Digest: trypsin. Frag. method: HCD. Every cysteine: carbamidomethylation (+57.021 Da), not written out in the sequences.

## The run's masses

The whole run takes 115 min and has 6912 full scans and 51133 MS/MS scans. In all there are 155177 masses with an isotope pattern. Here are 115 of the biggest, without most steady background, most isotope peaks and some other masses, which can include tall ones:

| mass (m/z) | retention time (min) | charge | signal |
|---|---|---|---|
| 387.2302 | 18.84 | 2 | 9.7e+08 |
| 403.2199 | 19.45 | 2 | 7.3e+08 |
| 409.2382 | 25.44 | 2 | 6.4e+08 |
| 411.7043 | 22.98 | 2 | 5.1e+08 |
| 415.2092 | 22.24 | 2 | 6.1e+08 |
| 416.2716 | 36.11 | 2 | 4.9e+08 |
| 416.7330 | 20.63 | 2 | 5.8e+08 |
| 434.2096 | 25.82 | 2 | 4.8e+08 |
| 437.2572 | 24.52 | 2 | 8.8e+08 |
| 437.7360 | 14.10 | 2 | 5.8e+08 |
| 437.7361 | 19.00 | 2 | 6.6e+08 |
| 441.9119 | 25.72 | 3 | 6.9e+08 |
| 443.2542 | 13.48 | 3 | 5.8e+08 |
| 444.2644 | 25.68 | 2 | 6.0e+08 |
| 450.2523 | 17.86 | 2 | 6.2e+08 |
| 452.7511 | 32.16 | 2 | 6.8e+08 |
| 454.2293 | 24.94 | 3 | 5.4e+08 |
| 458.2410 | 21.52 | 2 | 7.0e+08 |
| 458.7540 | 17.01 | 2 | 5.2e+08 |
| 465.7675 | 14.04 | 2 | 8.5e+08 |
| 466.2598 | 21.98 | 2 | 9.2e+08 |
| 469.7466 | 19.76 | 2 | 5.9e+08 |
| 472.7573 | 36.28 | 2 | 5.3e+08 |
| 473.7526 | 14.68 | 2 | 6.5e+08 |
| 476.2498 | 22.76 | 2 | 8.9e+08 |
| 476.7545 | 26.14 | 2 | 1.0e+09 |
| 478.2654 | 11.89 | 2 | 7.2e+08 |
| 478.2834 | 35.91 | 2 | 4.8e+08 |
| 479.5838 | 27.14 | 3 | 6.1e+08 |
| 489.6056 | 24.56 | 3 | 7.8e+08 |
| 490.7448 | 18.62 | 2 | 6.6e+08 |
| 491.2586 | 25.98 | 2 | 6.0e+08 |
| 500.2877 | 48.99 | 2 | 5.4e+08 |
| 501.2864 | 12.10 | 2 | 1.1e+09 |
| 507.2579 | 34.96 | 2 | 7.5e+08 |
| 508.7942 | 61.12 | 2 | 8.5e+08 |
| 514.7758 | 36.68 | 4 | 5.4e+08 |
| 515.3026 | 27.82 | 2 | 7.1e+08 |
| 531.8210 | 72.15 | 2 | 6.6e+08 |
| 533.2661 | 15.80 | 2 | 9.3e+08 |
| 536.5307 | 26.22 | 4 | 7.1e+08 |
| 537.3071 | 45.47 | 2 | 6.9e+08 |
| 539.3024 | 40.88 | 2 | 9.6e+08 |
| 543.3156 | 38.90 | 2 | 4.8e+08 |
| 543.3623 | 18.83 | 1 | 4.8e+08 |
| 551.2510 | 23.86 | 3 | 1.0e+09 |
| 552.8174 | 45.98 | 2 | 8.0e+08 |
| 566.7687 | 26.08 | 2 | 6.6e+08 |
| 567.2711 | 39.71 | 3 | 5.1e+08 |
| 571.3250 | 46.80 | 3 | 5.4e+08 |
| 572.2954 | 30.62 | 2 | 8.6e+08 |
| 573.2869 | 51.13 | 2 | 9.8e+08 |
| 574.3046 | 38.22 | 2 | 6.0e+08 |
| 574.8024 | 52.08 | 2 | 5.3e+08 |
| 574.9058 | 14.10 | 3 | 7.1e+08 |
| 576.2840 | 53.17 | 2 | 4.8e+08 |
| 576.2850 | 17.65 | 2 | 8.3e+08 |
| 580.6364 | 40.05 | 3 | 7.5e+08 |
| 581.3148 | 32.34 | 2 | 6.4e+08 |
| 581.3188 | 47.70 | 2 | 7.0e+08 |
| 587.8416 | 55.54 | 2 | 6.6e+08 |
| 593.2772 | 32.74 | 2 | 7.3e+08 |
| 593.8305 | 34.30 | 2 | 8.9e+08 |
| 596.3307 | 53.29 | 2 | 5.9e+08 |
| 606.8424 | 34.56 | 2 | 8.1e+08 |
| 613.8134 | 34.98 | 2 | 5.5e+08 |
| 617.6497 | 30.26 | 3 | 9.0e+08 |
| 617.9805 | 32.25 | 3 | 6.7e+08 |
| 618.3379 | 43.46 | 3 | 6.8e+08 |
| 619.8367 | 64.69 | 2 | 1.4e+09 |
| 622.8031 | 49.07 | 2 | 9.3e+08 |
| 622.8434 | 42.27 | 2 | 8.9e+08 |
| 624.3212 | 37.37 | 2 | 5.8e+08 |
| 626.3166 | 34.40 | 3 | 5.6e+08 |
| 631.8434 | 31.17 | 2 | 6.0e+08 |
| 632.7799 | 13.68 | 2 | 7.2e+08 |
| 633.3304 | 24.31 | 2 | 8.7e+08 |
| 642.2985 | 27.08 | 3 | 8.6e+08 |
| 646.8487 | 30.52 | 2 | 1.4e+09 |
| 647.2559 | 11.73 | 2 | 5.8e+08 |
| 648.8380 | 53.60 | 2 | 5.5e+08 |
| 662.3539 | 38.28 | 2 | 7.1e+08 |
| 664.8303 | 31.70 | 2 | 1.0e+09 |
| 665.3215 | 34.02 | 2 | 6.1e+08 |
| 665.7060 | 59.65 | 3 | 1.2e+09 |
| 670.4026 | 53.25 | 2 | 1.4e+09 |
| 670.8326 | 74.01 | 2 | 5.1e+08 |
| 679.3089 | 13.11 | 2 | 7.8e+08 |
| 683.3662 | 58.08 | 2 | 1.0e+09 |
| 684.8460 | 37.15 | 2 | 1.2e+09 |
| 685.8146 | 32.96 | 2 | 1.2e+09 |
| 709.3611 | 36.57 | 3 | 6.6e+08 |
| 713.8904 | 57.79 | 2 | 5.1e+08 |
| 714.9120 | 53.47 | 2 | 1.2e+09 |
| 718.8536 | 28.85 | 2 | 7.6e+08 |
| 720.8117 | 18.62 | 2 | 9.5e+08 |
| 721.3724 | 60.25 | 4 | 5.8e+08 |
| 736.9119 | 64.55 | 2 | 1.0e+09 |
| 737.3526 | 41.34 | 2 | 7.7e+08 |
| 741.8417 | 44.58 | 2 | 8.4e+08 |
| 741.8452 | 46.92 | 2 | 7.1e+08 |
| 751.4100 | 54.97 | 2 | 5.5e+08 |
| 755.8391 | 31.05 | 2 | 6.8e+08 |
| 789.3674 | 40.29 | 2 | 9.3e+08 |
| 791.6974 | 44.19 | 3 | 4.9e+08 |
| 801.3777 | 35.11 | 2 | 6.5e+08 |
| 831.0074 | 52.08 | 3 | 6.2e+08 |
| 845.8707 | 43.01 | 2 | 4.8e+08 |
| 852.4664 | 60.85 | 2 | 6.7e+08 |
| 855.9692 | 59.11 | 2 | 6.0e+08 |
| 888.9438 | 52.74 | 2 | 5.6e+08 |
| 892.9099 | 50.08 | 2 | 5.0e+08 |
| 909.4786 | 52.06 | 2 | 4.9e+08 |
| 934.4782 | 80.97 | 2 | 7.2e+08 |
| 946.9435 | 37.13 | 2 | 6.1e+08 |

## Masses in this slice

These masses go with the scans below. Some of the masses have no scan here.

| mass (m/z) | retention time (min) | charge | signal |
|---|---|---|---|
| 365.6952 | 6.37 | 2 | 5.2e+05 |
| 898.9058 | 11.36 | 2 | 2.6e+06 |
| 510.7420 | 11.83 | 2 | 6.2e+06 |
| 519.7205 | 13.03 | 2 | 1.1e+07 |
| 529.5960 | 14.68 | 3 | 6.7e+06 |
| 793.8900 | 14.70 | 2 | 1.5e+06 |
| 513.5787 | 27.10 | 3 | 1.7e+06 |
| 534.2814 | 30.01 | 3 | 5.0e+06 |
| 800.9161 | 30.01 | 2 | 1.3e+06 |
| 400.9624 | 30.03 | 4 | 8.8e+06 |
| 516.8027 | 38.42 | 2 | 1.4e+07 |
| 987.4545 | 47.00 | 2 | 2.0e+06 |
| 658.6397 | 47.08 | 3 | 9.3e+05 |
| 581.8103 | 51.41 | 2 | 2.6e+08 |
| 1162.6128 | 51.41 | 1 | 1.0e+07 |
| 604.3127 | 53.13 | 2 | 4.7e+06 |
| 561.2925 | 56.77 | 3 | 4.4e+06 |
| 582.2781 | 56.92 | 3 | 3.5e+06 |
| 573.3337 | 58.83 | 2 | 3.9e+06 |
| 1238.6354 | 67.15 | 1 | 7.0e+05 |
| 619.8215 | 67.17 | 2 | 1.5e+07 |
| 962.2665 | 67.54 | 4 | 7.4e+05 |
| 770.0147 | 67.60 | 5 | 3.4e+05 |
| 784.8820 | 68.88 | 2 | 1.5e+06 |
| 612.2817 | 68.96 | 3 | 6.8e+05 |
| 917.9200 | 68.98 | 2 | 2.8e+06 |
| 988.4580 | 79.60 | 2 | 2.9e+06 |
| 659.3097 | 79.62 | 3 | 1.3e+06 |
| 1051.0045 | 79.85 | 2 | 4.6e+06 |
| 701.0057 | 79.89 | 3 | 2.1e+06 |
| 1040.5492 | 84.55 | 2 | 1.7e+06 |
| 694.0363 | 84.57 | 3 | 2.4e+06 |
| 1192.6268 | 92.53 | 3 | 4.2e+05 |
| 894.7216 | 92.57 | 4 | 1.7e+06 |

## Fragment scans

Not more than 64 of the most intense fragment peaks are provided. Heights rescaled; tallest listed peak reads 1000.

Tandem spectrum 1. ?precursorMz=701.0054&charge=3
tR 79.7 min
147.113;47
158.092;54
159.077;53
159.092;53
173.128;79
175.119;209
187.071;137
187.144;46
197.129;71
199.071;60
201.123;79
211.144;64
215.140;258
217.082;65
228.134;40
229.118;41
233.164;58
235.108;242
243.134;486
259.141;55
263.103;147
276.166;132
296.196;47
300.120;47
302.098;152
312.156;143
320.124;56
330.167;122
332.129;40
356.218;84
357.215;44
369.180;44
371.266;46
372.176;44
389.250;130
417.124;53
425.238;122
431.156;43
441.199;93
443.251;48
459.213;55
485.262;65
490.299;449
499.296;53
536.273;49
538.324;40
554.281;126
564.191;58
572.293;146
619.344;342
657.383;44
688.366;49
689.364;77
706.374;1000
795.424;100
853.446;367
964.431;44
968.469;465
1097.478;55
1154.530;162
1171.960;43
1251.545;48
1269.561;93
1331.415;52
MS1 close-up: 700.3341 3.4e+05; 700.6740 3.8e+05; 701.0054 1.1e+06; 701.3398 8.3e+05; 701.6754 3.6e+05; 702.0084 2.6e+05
Proposed sequence: IEIESLFDGEDFSETLTR
Estimated confidence: near certain
Ion assignments: y1-NH3+ 158.092; GE-CO internal 159.077; SL-CO internal 173.128; y1+ 175.119; GE internal 187.071; ES-H2O internal 199.071; SL internal 201.123; a2+ 215.140; ES internal 217.082; FS internal 235.108; b2+ 243.134; y2-NH3+ 259.141; FD internal 263.103; y2+ 276.166; DGE internal 302.098; IES-H2O internal 312.156; FDG internal 320.124; IES internal 330.167; b3+ 356.218; EIE internal 372.176; y3+ 389.250; DGED internal 417.124; IESL internal 443.251; EIES internal 459.213; b4+ 485.262; y4+ 490.299; b5-H2O+ 554.281; b5+ 572.293; y5+ 619.344; y6-H2O+ 688.366; y6+ 706.374; y7+ 853.446; y8+ 968.469; y10+ 1154.530; y11-H2O+ 1251.545; y11+ 1269.561

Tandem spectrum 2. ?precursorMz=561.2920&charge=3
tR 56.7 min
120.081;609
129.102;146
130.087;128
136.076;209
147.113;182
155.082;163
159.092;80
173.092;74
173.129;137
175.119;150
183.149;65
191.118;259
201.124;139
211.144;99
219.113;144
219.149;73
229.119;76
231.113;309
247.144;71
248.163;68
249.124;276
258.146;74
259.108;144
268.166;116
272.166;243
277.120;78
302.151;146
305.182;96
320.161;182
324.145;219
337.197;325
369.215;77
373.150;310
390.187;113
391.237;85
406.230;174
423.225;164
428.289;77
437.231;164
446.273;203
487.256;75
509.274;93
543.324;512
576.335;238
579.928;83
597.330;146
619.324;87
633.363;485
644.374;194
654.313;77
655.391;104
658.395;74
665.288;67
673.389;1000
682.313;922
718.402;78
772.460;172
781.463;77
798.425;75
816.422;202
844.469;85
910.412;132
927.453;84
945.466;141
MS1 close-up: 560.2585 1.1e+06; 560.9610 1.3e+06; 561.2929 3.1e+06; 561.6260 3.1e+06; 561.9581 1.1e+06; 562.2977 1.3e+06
Proposed sequence: WHLMNPMVPGLTGTK
Estimated confidence: near certain
Ion assignments: y1-H2O+ 129.102; y1-NH3+ 130.087; y1+ 147.113; imm(W) 159.092; y2+ 248.163; PGL internal 268.166; y3+ 305.182; b2+ 324.145; y7++ 337.197; PGLT internal 369.215; b6++ 390.187; y4+ 406.230; b3+ 437.231; y6+ 576.335; b5-NH3+ 665.288; y7+ 673.389; b5+ 682.313; y8+ 772.460; b7+ 910.412

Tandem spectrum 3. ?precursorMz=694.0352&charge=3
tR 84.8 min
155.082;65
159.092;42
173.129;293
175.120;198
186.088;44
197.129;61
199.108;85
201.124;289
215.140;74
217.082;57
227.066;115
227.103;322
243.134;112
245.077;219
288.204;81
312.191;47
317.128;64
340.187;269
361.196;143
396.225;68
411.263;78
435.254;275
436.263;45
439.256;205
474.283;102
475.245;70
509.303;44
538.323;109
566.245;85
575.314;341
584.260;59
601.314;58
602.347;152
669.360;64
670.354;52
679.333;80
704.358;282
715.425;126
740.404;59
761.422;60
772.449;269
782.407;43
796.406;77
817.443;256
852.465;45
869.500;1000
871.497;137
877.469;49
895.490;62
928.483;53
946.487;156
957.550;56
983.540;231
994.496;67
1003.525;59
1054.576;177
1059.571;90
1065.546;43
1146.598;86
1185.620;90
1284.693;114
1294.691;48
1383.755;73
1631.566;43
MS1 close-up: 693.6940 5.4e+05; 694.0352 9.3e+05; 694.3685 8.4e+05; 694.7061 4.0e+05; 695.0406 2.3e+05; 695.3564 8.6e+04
Proposed sequence: EDLPEIVVMANPGLQIWR
Estimated confidence: near certain
Ion assignments: PG internal 155.082; imm(W) 159.092; y1+ 175.120; AN internal 186.088; PE-CO internal 199.108; EI-CO internal 215.140; a2+ 217.082; b2-H2O+ 227.066; PE internal 227.103; EI internal 243.134; b2+ 245.077; MAN internal 317.128; LPE internal 340.187; y2+ 361.196; PGLQ internal 396.225; y7++ 435.254; PEIV internal 439.256; y3+ 474.283; PEIVV internal 538.323; b5-H2O+ 566.245; b5+ 584.260; y4+ 602.347; PEIVVM internal 669.360; b6-H2O+ 679.333; y5+ 715.425; y13-NH3++ 740.404; y6+ 772.449; b7+ 796.406; y7-NH3+ 852.465; y7+ 869.500; b8-H2O+ 877.469; b8+ 895.490; y8+ 983.540; y9+ 1054.576; y10+ 1185.620; y11+ 1284.693; y12+ 1383.755

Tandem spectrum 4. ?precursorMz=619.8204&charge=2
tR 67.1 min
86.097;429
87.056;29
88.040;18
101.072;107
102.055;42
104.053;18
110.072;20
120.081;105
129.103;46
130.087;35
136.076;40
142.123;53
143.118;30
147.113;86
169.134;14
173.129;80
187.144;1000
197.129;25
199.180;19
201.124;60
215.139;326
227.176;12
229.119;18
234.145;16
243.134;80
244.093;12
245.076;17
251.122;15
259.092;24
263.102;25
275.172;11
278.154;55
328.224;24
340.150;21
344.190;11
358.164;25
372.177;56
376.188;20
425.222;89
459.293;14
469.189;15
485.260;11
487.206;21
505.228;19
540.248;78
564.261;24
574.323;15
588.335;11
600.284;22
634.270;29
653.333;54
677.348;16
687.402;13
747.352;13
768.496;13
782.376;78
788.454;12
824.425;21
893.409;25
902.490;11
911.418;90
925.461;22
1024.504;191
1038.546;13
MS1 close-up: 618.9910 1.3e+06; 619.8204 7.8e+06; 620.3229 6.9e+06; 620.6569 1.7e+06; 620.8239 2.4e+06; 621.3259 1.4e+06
Proposed sequence: TILEEIDFMK
Estimated confidence: near certain
Ion assignments: imm(L/I) 86.097; imm(D) 88.040; imm(E) 102.055; imm(M) 104.053; imm(F) 120.081; y1-H2O+ 129.103; y1-NH3+ 130.087; y1+ 147.113; a2+ 187.144; b2-H2O+ 197.129; IL-CO internal 199.180; b2+ 215.139; IL internal 227.176; ID internal 229.119; LE internal 243.134; EE internal 259.092; DF internal 263.102; y2+ 278.154; b3+ 328.224; EID-H2O internal 340.150; EID internal 358.164; LEE internal 372.177; IDF internal 376.188; y3+ 425.222; ILEE internal 485.260; EEID internal 487.206; EIDF internal 505.228; y4+ 540.248; y5+ 653.333; y6+ 782.376; y7-H2O+ 893.409; y7+ 911.418; y8+ 1024.504
Likely co-fragmented peptide: SLLTFLTNDSK (2+), giving b2+ 201.124; y2+ 234.145; y5+ 564.261; y6+ 677.348; y8+ 925.461; y9+ 1038.546

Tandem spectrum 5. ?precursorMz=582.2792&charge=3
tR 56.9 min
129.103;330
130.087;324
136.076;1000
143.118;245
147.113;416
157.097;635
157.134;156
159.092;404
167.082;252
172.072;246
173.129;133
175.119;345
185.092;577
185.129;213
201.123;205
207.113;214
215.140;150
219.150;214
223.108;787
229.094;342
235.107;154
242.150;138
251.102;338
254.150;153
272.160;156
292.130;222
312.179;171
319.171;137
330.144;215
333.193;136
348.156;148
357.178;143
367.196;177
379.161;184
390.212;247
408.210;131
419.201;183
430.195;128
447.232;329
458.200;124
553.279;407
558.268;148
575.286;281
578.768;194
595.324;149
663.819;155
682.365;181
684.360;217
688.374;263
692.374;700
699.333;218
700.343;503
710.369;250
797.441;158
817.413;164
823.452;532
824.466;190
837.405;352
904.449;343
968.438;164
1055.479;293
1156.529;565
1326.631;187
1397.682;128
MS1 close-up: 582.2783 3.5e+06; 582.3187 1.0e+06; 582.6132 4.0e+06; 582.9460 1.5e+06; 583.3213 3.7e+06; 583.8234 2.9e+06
Proposed sequence: PSYAGITSMHFYGWK
Estimated confidence: near certain
Ion assignments: y1-H2O+ 129.103; y1-NH3+ 130.087; imm(Y) 136.076; y1+ 147.113; a2+ 157.097; imm(W) 159.092; b2-H2O+ 167.082; b2+ 185.092; YA-CO internal 207.113; IT internal 215.140; SY-CO internal 223.108; YA internal 235.107; AGI internal 242.150; SY internal 251.102; GIT-H2O internal 254.150; GIT internal 272.160; YAG internal 292.130; b3-H2O+ 330.144; y2+ 333.193; b3+ 348.156; SYAG internal 379.161; y3+ 390.212; y6++ 419.201; b5-H2O+ 458.200; y4+ 553.279; y9++ 578.768; y11++ 663.819; y12++ 699.333; y5+ 700.343; y6+ 837.405; y7+ 968.438; y8+ 1055.479; y9+ 1156.529; y11+ 1326.631; y12+ 1397.682

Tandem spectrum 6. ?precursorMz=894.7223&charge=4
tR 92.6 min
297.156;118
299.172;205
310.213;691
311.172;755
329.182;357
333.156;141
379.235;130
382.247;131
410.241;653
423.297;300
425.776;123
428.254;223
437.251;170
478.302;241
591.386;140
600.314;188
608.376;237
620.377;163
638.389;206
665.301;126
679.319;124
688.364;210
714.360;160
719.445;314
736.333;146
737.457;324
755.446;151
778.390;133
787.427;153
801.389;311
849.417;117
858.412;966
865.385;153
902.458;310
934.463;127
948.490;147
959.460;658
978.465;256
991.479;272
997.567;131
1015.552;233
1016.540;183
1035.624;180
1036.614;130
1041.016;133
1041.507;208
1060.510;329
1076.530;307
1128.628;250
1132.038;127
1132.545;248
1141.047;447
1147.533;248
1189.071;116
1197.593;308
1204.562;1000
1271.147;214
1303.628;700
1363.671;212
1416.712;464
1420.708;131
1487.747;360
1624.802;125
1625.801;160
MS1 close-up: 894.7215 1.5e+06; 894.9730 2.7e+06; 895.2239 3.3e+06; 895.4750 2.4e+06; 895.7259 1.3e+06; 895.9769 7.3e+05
Proposed sequence: IQSVPLVIGQFLEAVDQNHAIVGSTTGSNYYVR
Estimated confidence: near certain
Ion assignments: IGQ internal 299.172; VPL internal 310.213; b3-H2O+ 311.172; b3+ 329.182; GQF internal 333.156; b4-H2O+ 410.241; PLVI internal 423.297; b4+ 428.254; y3+ 437.251; y4+ 600.314; PLVIGQ internal 608.376; b6-H2O+ 620.377; b6+ 638.389; y5+ 714.360; b7-H2O+ 719.445; b7+ 737.457; y6+ 801.389; y7+ 858.412; y8+ 959.460; y18++ 991.479; b10+ 1035.624; y19++ 1041.016; y9+ 1060.510; y20++ 1076.530; y21-H2O++ 1132.038; y21-NH3++ 1132.545; y21++ 1141.047; y10+ 1147.533; y22-NH3++ 1189.071; y22++ 1197.593; y11+ 1204.562; y12+ 1303.628; y25++ 1363.671; y13+ 1416.712; y14+ 1487.747; y15+ 1624.802; y15+ M+1 1625.801

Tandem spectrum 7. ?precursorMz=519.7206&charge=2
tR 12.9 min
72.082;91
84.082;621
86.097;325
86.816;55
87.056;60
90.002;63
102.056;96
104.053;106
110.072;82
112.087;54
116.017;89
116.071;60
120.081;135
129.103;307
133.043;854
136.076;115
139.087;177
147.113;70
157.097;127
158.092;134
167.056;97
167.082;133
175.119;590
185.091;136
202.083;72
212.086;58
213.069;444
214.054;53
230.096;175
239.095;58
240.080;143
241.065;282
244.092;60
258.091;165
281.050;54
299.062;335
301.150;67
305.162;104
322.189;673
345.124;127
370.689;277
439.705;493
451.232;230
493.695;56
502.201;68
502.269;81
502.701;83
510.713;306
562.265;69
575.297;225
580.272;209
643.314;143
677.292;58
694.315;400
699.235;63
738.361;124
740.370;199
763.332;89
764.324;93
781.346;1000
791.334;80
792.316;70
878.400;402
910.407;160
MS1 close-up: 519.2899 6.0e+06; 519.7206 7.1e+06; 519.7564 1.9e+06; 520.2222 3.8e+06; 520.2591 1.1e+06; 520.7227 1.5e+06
Proposed sequence: CPSNEEFR
Estimated confidence: near certain
Ion assignments: imm(N) 87.056; imm(E) 102.056; imm(R-NH3) 112.087; imm(F) 120.081; a1+ 133.043; PS-CO internal 157.097; y1-NH3+ 158.092; PS-H2O internal 167.082; y1+ 175.119; PS internal 185.091; SN internal 202.083; a2+ 230.096; b2-H2O+ 240.080; NE internal 244.092; b2+ 258.091; y2-NH3+ 305.162; y2+ 322.189; b3+ 345.124; y7++ 439.705; y3+ 451.232; precursor-H2O++ 510.713; y4-H2O+ 562.265; y4+ 580.272; y5-NH3+ 677.292; y5+ 694.315; b6-H2O+ 699.235; y6-H2O+ 763.332; y6-NH3+ 764.324; y6+ 781.346; y7+ 878.400

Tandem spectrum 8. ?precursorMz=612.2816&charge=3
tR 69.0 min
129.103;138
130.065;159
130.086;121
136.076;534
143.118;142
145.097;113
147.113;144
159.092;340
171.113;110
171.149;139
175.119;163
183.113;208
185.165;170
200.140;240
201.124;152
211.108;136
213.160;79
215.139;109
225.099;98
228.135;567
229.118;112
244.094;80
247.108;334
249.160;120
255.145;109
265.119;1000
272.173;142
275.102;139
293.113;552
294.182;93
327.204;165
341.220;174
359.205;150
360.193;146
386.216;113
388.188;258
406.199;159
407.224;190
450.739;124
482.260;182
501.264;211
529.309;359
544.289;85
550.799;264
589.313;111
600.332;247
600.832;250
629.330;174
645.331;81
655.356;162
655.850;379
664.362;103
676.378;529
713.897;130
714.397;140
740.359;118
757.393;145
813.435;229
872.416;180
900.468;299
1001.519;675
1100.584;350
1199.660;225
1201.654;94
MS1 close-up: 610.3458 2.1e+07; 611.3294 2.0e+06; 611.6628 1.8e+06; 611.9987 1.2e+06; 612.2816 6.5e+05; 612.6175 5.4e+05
Proposed sequence: LDGETWNFDQFSTFK
Estimated confidence: very likely
Ion assignments: y1-H2O+ 129.103; y1-NH3+ 130.086; y1+ 147.113; imm(W) 159.092; a2+ 201.124; b2-H2O+ 211.108; b2+ 229.118; y2+ 294.182; y4+ 482.260; y5+ 629.330; y6-NH3+ 740.359; y6+ 757.393; y7+ 872.416

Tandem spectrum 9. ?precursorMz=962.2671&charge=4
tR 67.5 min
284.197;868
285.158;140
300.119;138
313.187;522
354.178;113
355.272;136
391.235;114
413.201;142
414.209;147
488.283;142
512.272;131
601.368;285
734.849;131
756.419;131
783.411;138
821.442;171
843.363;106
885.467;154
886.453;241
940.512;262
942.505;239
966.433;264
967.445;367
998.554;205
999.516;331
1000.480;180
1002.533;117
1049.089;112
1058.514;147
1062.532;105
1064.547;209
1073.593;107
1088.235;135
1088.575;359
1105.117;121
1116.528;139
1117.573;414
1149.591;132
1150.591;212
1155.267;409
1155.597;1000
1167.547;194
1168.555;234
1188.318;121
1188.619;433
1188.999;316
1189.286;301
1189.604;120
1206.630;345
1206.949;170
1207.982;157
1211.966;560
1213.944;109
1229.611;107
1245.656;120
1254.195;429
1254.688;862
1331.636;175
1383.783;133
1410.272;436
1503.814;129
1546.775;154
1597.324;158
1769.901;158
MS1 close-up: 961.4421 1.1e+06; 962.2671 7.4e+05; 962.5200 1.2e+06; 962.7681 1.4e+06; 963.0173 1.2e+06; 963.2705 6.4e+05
Proposed sequence: VIAVNSAGEGEPSKPSDLVLIEEQPGRPIFDINNLK
Estimated confidence: very likely
Ion assignments: b3+ 284.197; AVN internal 285.158; PSD internal 300.119; PSK internal 313.187; PSDL internal 413.201; y4+ 488.283; PSDLV internal 512.272; y5+ 601.368; y13++ 756.419; y15++ 885.467; y25+++ 940.512; y17++ 998.554; y27+++ 1002.533; y29+++ 1064.547; y9+ 1073.593; y30+++ 1088.235; y30+++ M+1 1088.575; y32+++ 1155.267; y32+++ M+1 1155.597; y34+++ 1211.966; y22-NH3++ 1245.656; y22++ 1254.195; y22++ M+1 1254.688; y12+ 1383.783; y25++ 1410.272; y15+ 1769.901

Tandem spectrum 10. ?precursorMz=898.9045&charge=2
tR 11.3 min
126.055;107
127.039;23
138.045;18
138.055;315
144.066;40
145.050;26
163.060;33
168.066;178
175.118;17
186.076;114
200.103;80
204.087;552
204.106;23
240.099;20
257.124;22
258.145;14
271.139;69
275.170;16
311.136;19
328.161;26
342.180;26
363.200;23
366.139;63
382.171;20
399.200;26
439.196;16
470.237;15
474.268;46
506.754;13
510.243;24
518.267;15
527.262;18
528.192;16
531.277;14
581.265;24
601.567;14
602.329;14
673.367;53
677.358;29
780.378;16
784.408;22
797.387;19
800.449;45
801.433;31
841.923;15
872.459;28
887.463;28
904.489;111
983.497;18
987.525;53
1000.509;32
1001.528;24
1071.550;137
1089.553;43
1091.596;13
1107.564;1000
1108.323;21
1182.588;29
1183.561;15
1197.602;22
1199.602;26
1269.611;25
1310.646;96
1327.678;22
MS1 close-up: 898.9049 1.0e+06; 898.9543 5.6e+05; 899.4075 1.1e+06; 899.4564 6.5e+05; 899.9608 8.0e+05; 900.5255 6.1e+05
Proposed sequence: not identified

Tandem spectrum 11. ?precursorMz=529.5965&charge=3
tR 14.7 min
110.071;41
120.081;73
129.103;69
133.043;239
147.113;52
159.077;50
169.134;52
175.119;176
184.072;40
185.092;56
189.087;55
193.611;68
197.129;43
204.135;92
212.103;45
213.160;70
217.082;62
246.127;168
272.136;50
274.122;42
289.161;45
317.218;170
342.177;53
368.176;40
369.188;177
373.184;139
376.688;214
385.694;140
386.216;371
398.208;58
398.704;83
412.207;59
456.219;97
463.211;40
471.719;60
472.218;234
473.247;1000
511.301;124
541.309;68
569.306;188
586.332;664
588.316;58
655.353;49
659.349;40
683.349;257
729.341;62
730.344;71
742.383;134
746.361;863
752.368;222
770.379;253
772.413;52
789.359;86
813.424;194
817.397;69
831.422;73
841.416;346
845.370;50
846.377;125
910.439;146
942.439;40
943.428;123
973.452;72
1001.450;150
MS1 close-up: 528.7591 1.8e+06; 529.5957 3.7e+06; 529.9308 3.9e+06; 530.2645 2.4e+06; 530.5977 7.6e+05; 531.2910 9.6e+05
Proposed sequence: SERPVNSACISPNR
Estimated confidence: near certain
Ion assignments: imm(C(cam)) 133.043; SA internal 159.077; PV-CO internal 169.134; y1+ 175.119; SP internal 185.092; a2+ 189.087; y3++ 193.611; PV internal 197.129; PN internal 212.103; b2+ 217.082; CI-CO internal 246.127; y2-NH3+ 272.136; CI internal 274.122; y2+ 289.161; b6++ 342.177; y3-NH3+ 369.188; b3+ 373.184; b7-H2O++ 376.688; b7++ 385.694; y3+ 386.216; b8-H2O++ 412.207; y4-NH3+ 456.219; y4+ 473.247; a5+ 541.309; b5+ 569.306; y5+ 586.332; a6+ 655.353; b6+ 683.349; y6-NH3+ 729.341; a7+ 742.383; y6+ 746.361; b7-H2O+ 752.368; b7+ 770.379; a8+ 813.424; y7+ 817.397; b8+ 841.416; a9+ 973.452; b9+ 1001.450

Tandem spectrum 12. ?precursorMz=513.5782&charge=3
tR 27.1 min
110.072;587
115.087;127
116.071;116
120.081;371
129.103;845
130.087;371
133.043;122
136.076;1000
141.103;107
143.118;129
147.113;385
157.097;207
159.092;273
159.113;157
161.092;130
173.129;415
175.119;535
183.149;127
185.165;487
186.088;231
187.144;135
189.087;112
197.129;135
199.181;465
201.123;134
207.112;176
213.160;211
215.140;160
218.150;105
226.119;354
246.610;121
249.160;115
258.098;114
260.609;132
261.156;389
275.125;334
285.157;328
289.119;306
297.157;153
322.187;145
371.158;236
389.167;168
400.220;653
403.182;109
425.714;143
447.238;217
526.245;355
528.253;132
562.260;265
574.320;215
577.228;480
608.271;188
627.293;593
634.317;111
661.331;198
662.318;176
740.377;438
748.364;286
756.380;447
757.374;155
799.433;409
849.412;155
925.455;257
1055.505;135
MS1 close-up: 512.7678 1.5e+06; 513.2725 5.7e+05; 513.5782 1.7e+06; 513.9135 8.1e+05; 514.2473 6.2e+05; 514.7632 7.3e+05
Proposed sequence: HHNMGITSVDWNK
Estimated confidence: near certain
Ion assignments: imm(H) 110.072; y1-H2O+ 129.103; y1-NH3+ 130.087; y1+ 147.113; imm(W) 159.092; b4++ 260.609; y2+ 261.156; b2+ 275.125; b5++ 289.119; b3-H2O+ 371.158; b3+ 389.167; TSVD internal 403.182; y3+ 447.238; y4+ 562.260; b5+ 577.228; y5+ 661.331; y6+ 748.364; y7+ 849.412

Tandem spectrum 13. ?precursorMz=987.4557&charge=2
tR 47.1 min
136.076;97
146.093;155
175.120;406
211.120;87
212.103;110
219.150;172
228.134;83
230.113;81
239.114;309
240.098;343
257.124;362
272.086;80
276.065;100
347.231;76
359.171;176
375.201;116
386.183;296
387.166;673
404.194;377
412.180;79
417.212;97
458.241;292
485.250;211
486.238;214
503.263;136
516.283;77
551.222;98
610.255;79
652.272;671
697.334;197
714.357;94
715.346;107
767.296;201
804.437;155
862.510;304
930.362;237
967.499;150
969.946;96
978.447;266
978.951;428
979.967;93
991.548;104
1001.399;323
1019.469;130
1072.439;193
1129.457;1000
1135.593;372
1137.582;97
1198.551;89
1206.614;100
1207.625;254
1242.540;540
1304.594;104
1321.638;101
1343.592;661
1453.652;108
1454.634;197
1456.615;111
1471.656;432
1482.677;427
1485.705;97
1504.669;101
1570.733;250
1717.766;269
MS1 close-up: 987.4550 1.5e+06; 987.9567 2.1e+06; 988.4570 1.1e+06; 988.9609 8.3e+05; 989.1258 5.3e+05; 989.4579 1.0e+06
Proposed sequence: QQFVQTLGAAYDTCTDR
Estimated confidence: near certain
Ion assignments: imm(Y) 136.076; y1+ 175.120; QT-H2O internal 212.103; VQ internal 228.134; QT internal 230.113; b2-H2O+ 239.114; b2-NH3+ 240.098; b2+ 257.124; QFV internal 375.201; b3-H2O+ 386.183; b3-NH3+ 387.166; b3+ 404.194; b4-H2O+ 485.250; b4-NH3+ 486.238; b4+ 503.263; y4+ 551.222; y5+ 652.272; b6-H2O+ 714.357; b6-NH3+ 715.346; y6+ 767.296; y7+ 930.362; precursor-H2O++ 978.447; precursor-NH3++ 978.951; y8+ 1001.399; y9+ 1072.439; y10+ 1129.457; b11+ 1207.625; y11+ 1242.540; y12+ 1343.592; y13-H2O+ 1453.652; y13-NH3+ 1454.634; y13+ 1471.656; y14+ 1570.733; y15+ 1717.766

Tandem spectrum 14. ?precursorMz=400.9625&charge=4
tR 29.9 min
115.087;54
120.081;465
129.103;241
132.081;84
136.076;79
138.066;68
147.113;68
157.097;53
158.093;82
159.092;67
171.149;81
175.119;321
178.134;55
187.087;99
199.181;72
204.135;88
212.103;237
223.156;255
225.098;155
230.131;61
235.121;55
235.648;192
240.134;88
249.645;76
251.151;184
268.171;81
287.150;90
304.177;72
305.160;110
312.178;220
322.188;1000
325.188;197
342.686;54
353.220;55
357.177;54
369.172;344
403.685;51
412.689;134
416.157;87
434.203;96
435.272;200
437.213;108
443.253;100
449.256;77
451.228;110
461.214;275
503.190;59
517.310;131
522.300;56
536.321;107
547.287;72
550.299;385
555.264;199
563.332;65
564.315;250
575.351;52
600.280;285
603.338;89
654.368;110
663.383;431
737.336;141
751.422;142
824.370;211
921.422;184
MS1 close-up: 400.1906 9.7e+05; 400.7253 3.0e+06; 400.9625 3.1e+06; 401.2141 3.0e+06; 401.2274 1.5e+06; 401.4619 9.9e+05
Proposed sequence: QKPNLVPSHYDFR
Estimated confidence: near certain
Ion assignments: imm(F) 120.081; imm(Y) 136.076; y1-NH3+ 158.093; y1+ 175.119; PN internal 212.103; SH internal 225.098; b2-NH3+ 240.134; y2-H2O+ 304.177; y2-NH3+ 305.160; y2+ 322.188; PNL internal 325.188; y5++ 369.172; y6-H2O++ 403.685; y6++ 412.689; HYD internal 416.157; y3+ 437.213; b4-NH3+ 451.228; y7++ 461.214; SHYD internal 503.190; b5-H2O+ 563.332; b5-NH3+ 564.315; y4+ 600.280; b6-NH3+ 663.383; y5+ 737.336; y6+ 824.370; y7+ 921.422

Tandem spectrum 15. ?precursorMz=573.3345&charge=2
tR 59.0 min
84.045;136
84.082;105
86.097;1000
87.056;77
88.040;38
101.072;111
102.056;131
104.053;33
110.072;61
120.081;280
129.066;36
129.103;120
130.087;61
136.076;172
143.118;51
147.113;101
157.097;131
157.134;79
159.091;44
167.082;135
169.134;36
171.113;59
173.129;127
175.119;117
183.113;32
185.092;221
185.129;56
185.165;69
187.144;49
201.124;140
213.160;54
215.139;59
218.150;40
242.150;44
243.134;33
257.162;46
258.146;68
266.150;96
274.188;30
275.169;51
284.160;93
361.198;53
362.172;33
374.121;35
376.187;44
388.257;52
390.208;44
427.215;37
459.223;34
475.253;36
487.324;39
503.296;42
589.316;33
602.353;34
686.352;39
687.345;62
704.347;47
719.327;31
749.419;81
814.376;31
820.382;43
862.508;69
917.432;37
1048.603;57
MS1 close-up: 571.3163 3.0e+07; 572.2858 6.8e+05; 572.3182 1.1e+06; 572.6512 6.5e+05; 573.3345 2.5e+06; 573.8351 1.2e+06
Proposed sequence: PSVLFDVLQK
Estimated confidence: near certain
Ion assignments: imm(Q-NH3) 84.045; imm(K-NH3) 84.082; imm(L/I) 86.097; imm(D) 88.040; imm(Q) 101.072; imm(F) 120.081; y1-H2O+ 129.103; y1-NH3+ 130.087; y1+ 147.113; a2+ 157.097; b2-H2O+ 167.082; b2+ 185.092; VL-CO internal 185.165; VL internal 213.160; LQ internal 242.150; y2-H2O+ 257.162; y2-NH3+ 258.146; b3-H2O+ 266.150; y2+ 275.169; b3+ 284.160; FDV internal 362.172; LFD internal 376.187; y3+ 388.257; VLFD internal 475.253; y4+ 487.324; y5+ 602.353; y6+ 749.419; y7+ 862.508; y9+ 1048.603

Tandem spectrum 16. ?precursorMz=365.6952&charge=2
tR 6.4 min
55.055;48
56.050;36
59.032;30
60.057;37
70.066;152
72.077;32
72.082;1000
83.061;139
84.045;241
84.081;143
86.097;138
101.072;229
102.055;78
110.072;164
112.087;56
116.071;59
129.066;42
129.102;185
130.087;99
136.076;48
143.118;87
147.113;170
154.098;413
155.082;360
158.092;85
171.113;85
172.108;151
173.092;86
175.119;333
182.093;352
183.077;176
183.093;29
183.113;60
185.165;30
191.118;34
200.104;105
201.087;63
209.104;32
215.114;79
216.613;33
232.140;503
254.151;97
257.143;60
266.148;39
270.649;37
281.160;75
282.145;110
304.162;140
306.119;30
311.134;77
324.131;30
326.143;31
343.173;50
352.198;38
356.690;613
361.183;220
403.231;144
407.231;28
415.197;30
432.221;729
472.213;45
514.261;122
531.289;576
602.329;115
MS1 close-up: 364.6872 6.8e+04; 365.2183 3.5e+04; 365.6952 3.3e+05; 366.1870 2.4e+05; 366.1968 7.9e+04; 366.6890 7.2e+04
Proposed sequence: QAVAEGR
Estimated confidence: near certain
Ion assignments: imm(V) 72.082; imm(E-H2O) 84.045; a1+ 101.072; imm(E) 102.055; imm(R-NH3) 112.087; AV-CO internal 143.118; y1-NH3+ 158.092; AV internal 171.113; a2+ 172.108; AE-CO internal 173.092; y1+ 175.119; b2-H2O+ 182.093; b2-NH3+ 183.077; b2+ 200.104; AE internal 201.087; y2-NH3+ 215.114; y4++ 216.613; y2+ 232.140; y5-H2O++ 257.143; y5++ 266.148; b3-H2O+ 281.160; b3-NH3+ 282.145; y3-H2O+ 343.173; b4-H2O+ 352.198; precursor-H2O++ 356.690; y3+ 361.183; y4-NH3+ 415.197; y4+ 432.221; y5-NH3+ 514.261; y5+ 531.289; y6+ 602.329

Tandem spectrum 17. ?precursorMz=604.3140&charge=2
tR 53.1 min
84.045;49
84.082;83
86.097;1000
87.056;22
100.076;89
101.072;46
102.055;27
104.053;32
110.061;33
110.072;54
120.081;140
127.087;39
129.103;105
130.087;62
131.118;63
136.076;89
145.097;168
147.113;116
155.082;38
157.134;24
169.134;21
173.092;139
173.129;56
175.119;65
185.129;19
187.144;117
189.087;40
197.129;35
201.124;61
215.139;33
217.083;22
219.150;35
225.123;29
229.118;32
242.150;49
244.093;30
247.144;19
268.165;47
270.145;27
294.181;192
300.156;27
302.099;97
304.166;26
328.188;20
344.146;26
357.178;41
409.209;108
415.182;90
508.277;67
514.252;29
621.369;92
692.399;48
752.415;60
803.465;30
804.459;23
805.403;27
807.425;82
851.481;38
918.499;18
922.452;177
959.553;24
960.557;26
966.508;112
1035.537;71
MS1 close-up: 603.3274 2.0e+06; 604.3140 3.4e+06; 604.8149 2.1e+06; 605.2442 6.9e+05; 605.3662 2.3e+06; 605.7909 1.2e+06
Proposed sequence: ATIDDALVDFK
Estimated confidence: near certain
Ion assignments: imm(K-NH3) 84.082; imm(L/I) 86.097; imm(F) 120.081; y1-H2O+ 129.103; y1-NH3+ 130.087; a2+ 145.097; y1+ 147.113; b2-H2O+ 155.082; AL-CO internal 157.134; b2+ 173.092; AL internal 185.129; TI-CO internal 187.144; TI-H2O internal 197.129; ID-CO internal 201.124; TI internal 215.139; ID internal 229.118; b3-H2O+ 268.165; y2+ 294.181; DAL internal 300.156; DDA internal 302.099; LVD internal 328.188; IDD internal 344.146; y3+ 409.209; IDDA internal 415.182; y4+ 508.277; y6+ 692.399; y7+ 807.425; y8+ 922.452; y9+ 1035.537

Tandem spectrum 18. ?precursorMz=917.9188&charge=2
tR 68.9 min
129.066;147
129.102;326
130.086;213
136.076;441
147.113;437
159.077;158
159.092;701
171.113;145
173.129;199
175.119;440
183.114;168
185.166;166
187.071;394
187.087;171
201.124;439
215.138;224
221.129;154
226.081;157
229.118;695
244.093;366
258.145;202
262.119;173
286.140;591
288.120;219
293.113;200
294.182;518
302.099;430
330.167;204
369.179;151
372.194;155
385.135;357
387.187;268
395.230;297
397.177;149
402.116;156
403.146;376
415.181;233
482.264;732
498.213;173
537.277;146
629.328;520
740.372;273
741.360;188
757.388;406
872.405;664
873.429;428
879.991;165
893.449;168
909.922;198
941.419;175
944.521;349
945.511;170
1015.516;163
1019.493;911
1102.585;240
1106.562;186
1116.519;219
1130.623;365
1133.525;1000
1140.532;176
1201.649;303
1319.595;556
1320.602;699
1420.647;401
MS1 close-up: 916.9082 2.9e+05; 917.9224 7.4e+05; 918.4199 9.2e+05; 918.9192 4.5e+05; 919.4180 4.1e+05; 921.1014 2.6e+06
Same neutral mass as scan 8, at another charge and at about the same time. Shared peaks include that scan's b2+, y1+, y2+, y4+, y5+, y6+ and y7+.
Proposed sequence: LDGETWNFDQFSTFK
Estimated confidence: near certain
Ion assignments: y1-H2O+ 129.102; y1-NH3+ 130.086; y1+ 147.113; GE-CO internal 159.077; imm(W) 159.092; GE internal 187.071; a2+ 201.124; b2+ 229.118; DQ internal 244.093; a3+ 258.145; NF internal 262.119; b3+ 286.140; GET internal 288.120; y2+ 294.182; DGE internal 302.099; a4+ 387.187; y3+ 395.230; b4-H2O+ 397.177; DGET internal 403.146; b4+ 415.181; y4+ 482.264; b5-H2O+ 498.213; y5+ 629.328; y6+ 757.388; y7+ 872.405; y8+ 1019.493; y9+ 1133.525; y10+ 1319.595; y10+ M+1 1320.602; y11+ 1420.647

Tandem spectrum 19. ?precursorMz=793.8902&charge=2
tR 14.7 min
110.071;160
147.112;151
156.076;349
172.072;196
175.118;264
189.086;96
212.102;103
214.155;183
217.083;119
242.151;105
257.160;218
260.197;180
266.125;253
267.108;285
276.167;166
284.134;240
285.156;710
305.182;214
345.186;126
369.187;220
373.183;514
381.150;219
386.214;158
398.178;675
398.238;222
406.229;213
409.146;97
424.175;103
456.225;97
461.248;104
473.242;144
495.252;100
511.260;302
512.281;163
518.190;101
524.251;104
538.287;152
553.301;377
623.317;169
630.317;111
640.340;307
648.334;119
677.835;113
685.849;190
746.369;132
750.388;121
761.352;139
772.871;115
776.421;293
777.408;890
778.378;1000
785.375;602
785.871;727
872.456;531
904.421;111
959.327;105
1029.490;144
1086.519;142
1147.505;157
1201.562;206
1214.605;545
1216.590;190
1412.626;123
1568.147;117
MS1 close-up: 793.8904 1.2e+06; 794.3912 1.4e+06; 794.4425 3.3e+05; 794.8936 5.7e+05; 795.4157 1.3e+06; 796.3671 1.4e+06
The same neutral mass as scan 11, at another charge and at about the same time. Shared peaks include scan 11's b2+, b3+, y1+, y3+, y4+ and y6+.
Proposed sequence: SERPVNSACISPNR
Estimated confidence: near certain
Ion assignments: y1+ 175.118; a2+ 189.086; b2+ 217.083; a3+ 345.186; y3-NH3+ 369.187; b3+ 373.183; y3+ 386.214; y4-NH3+ 456.225; y4+ 473.242; y12++ 685.849; y6+ 746.369; y13++ 750.388; precursor-NH3++ 785.375; precursor-NH3++ M+1 785.871; y8+ 904.421; b11+ 1201.562; y11+ 1214.605

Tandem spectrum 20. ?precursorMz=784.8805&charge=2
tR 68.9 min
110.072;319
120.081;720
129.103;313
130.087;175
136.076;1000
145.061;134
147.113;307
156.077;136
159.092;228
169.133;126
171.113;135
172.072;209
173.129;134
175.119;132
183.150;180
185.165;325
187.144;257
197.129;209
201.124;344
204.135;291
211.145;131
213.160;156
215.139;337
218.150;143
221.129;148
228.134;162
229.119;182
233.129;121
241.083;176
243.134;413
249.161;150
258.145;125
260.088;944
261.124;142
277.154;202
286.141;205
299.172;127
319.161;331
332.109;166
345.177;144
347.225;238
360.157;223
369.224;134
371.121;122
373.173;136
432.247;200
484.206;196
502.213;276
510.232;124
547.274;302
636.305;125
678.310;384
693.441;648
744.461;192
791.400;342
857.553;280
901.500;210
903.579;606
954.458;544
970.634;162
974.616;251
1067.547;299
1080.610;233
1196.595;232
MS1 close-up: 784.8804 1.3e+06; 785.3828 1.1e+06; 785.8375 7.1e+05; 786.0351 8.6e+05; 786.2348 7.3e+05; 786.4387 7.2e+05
Proposed sequence: SGDLELYIMDIDGK
Estimated confidence: near certain
Ion assignments: y1-H2O+ 129.103; y1-NH3+ 130.087; imm(Y) 136.076; b2+ 145.061; y1+ 147.113; y2+ 204.135; b3+ 260.088; GDL internal 286.141; y3+ 319.161; a4+ 345.177; IMD internal 360.157; b4+ 373.173; y4+ 432.247; b5-H2O+ 484.206; b5+ 502.213; y5+ 547.274; y6+ 678.310; y7+ 791.400; y8+ 954.458; y9+ 1067.547; y10+ 1196.595

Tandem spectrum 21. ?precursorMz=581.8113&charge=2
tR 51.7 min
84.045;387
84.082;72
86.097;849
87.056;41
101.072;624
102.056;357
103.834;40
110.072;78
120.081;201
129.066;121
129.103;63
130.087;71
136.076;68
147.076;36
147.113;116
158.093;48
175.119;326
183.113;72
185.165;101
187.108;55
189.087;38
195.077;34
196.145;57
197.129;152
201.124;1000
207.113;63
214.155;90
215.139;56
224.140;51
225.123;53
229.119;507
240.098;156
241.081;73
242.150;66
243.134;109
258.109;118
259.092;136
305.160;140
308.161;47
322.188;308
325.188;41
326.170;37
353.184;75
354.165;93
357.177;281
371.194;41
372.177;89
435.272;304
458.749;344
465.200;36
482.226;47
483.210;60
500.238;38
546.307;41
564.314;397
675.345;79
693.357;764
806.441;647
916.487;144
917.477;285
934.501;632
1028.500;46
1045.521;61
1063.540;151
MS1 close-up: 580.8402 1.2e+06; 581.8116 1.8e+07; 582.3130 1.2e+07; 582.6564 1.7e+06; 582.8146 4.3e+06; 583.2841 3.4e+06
Proposed sequence: VEQLEEIFR
Estimated confidence: near certain
Ion assignments: imm(E-H2O) 84.045; imm(L/I) 86.097; imm(Q) 101.072; imm(E) 102.056; imm(F) 120.081; y1-NH3+ 158.093; y1+ 175.119; a2+ 201.124; QL-CO internal 214.155; LE-CO internal 215.139; LE-H2O internal 225.123; b2+ 229.119; EQ-H2O internal 240.098; EE-H2O internal 241.081; QL internal 242.150; LE internal 243.134; EQ internal 258.109; EE internal 259.092; y2-NH3+ 305.160; y2+ 322.188; EQL-H2O internal 353.184; LEE-H2O internal 354.165; b3+ 357.177; EQL internal 371.194; LEE internal 372.177; y3+ 435.272; y7-H2O++ 458.749; EQLE internal 500.238; y4-H2O+ 546.307; y4+ 564.314; y5-H2O+ 675.345; y5+ 693.357; y6+ 806.441; y7-H2O+ 916.487; y7-NH3+ 917.477; y7+ 934.501; y8+ 1063.540

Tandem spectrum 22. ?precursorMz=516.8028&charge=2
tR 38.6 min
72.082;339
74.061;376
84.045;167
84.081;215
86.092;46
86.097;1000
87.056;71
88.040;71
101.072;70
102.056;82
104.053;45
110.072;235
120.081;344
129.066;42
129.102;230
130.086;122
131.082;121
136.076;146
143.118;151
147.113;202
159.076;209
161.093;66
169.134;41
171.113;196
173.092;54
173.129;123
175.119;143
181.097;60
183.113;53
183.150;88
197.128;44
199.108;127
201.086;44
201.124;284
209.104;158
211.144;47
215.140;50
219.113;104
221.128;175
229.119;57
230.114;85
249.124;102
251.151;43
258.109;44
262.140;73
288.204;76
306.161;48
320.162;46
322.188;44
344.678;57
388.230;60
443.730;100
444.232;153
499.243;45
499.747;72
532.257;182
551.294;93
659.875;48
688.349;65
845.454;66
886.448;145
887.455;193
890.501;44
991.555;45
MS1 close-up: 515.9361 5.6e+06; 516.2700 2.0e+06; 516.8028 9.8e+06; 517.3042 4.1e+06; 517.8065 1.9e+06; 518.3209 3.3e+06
Proposed sequence: no reliable match

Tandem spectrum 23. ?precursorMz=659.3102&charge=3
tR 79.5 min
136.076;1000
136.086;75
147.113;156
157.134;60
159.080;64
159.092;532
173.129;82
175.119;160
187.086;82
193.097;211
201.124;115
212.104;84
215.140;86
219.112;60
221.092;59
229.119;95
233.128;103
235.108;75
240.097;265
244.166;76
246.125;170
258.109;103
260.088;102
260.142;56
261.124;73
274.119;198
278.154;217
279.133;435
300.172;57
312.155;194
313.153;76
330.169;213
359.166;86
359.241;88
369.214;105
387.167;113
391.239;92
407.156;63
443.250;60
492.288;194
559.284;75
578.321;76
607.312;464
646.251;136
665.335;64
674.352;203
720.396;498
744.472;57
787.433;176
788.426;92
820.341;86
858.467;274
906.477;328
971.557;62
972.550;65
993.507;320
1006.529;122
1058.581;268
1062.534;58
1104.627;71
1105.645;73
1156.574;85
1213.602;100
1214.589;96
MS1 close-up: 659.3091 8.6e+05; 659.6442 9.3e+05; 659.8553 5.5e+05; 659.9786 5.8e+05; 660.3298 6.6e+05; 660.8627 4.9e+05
Proposed sequence: EQFSDGVGYSWIDTLMK
Estimated confidence: near certain
Ion assignments: imm(Y) 136.076; y1+ 147.113; imm(W) 159.092; GY-CO internal 193.097; ID-CO internal 201.124; TL internal 215.140; GY internal 221.092; ID internal 229.119; FS internal 235.108; b2-H2O+ 240.097; SW-CO internal 246.125; b2+ 258.109; SDG internal 260.088; y2-H2O+ 260.142; y2-NH3+ 261.124; SW internal 274.119; y2+ 278.154; WI internal 300.172; IDT-H2O internal 312.155; IDT internal 330.169; b3-H2O+ 387.167; y3+ 391.239; FSDG internal 407.156; IDTL internal 443.250; y4+ 492.288; y5+ 607.312; b6-H2O+ 646.251; y6+ 720.396; b8+ 820.341; y7+ 906.477; y8+ 993.507; y9+ 1156.574; y10+ 1213.602
Likely co-fragmented peptide: YPSLAIAEDIAR (2+), giving y1+ 175.119; y3+ 359.241; y6+ 674.352; y7+ 787.433; y8+ 858.467; y9+ 971.557; y10+ 1058.581

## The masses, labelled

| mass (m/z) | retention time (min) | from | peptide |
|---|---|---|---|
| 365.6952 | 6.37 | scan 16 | QAVAEGR |
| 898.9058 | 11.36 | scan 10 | unknown |
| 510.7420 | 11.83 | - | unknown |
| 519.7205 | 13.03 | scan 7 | CPSNEEFR |
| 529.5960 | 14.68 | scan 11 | SERPVNSACISPNR |
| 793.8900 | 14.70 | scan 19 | SERPVNSACISPNR |
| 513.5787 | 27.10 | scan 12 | HHNMGITSVDWNK |
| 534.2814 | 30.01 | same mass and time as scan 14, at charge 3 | QKPNLVPSHYDFR |
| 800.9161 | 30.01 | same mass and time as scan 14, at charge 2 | QKPNLVPSHYDFR |
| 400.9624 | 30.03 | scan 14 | QKPNLVPSHYDFR |
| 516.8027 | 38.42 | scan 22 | unknown |
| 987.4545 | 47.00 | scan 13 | QQFVQTLGAAYDTCTDR |
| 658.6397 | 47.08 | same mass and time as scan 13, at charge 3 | QQFVQTLGAAYDTCTDR |
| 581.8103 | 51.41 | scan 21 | VEQLEEIFR |
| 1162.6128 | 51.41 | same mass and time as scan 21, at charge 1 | VEQLEEIFR |
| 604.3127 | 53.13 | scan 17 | ATIDDALVDFK |
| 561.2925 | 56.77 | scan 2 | WHLMNPMVPGLTGTK |
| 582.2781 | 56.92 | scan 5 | PSYAGITSMHFYGWK |
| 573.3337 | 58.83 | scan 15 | PSVLFDVLQK |
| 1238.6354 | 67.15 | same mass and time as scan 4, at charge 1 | TILEEIDFMK |
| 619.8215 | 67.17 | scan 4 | TILEEIDFMK |
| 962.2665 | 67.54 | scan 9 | VIAVNSAGEGEPSKPSDLVLIEEQPGRPIFDINNLK |
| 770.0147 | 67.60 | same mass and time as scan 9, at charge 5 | VIAVNSAGEGEPSKPSDLVLIEEQPGRPIFDINNLK |
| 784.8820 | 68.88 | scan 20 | SGDLELYIMDIDGK |
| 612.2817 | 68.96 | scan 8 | LDGETWNFDQFSTFK |
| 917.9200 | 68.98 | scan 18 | LDGETWNFDQFSTFK |
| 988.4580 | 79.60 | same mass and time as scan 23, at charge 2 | EQFSDGVGYSWIDTLMK |
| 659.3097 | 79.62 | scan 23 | EQFSDGVGYSWIDTLMK |
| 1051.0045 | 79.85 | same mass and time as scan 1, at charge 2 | IEIESLFDGEDFSETLTR |
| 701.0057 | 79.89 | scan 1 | IEIESLFDGEDFSETLTR |
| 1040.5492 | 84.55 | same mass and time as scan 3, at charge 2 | EDLPEIVVMANPGLQIWR |
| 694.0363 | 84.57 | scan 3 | EDLPEIVVMANPGLQIWR |
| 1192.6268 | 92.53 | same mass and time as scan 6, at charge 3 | IQSVPLVIGQFLEAVDQNHAIVGSTTGSNYYVR |
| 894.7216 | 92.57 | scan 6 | IQSVPLVIGQFLEAVDQNHAIVGSTTGSNYYVR |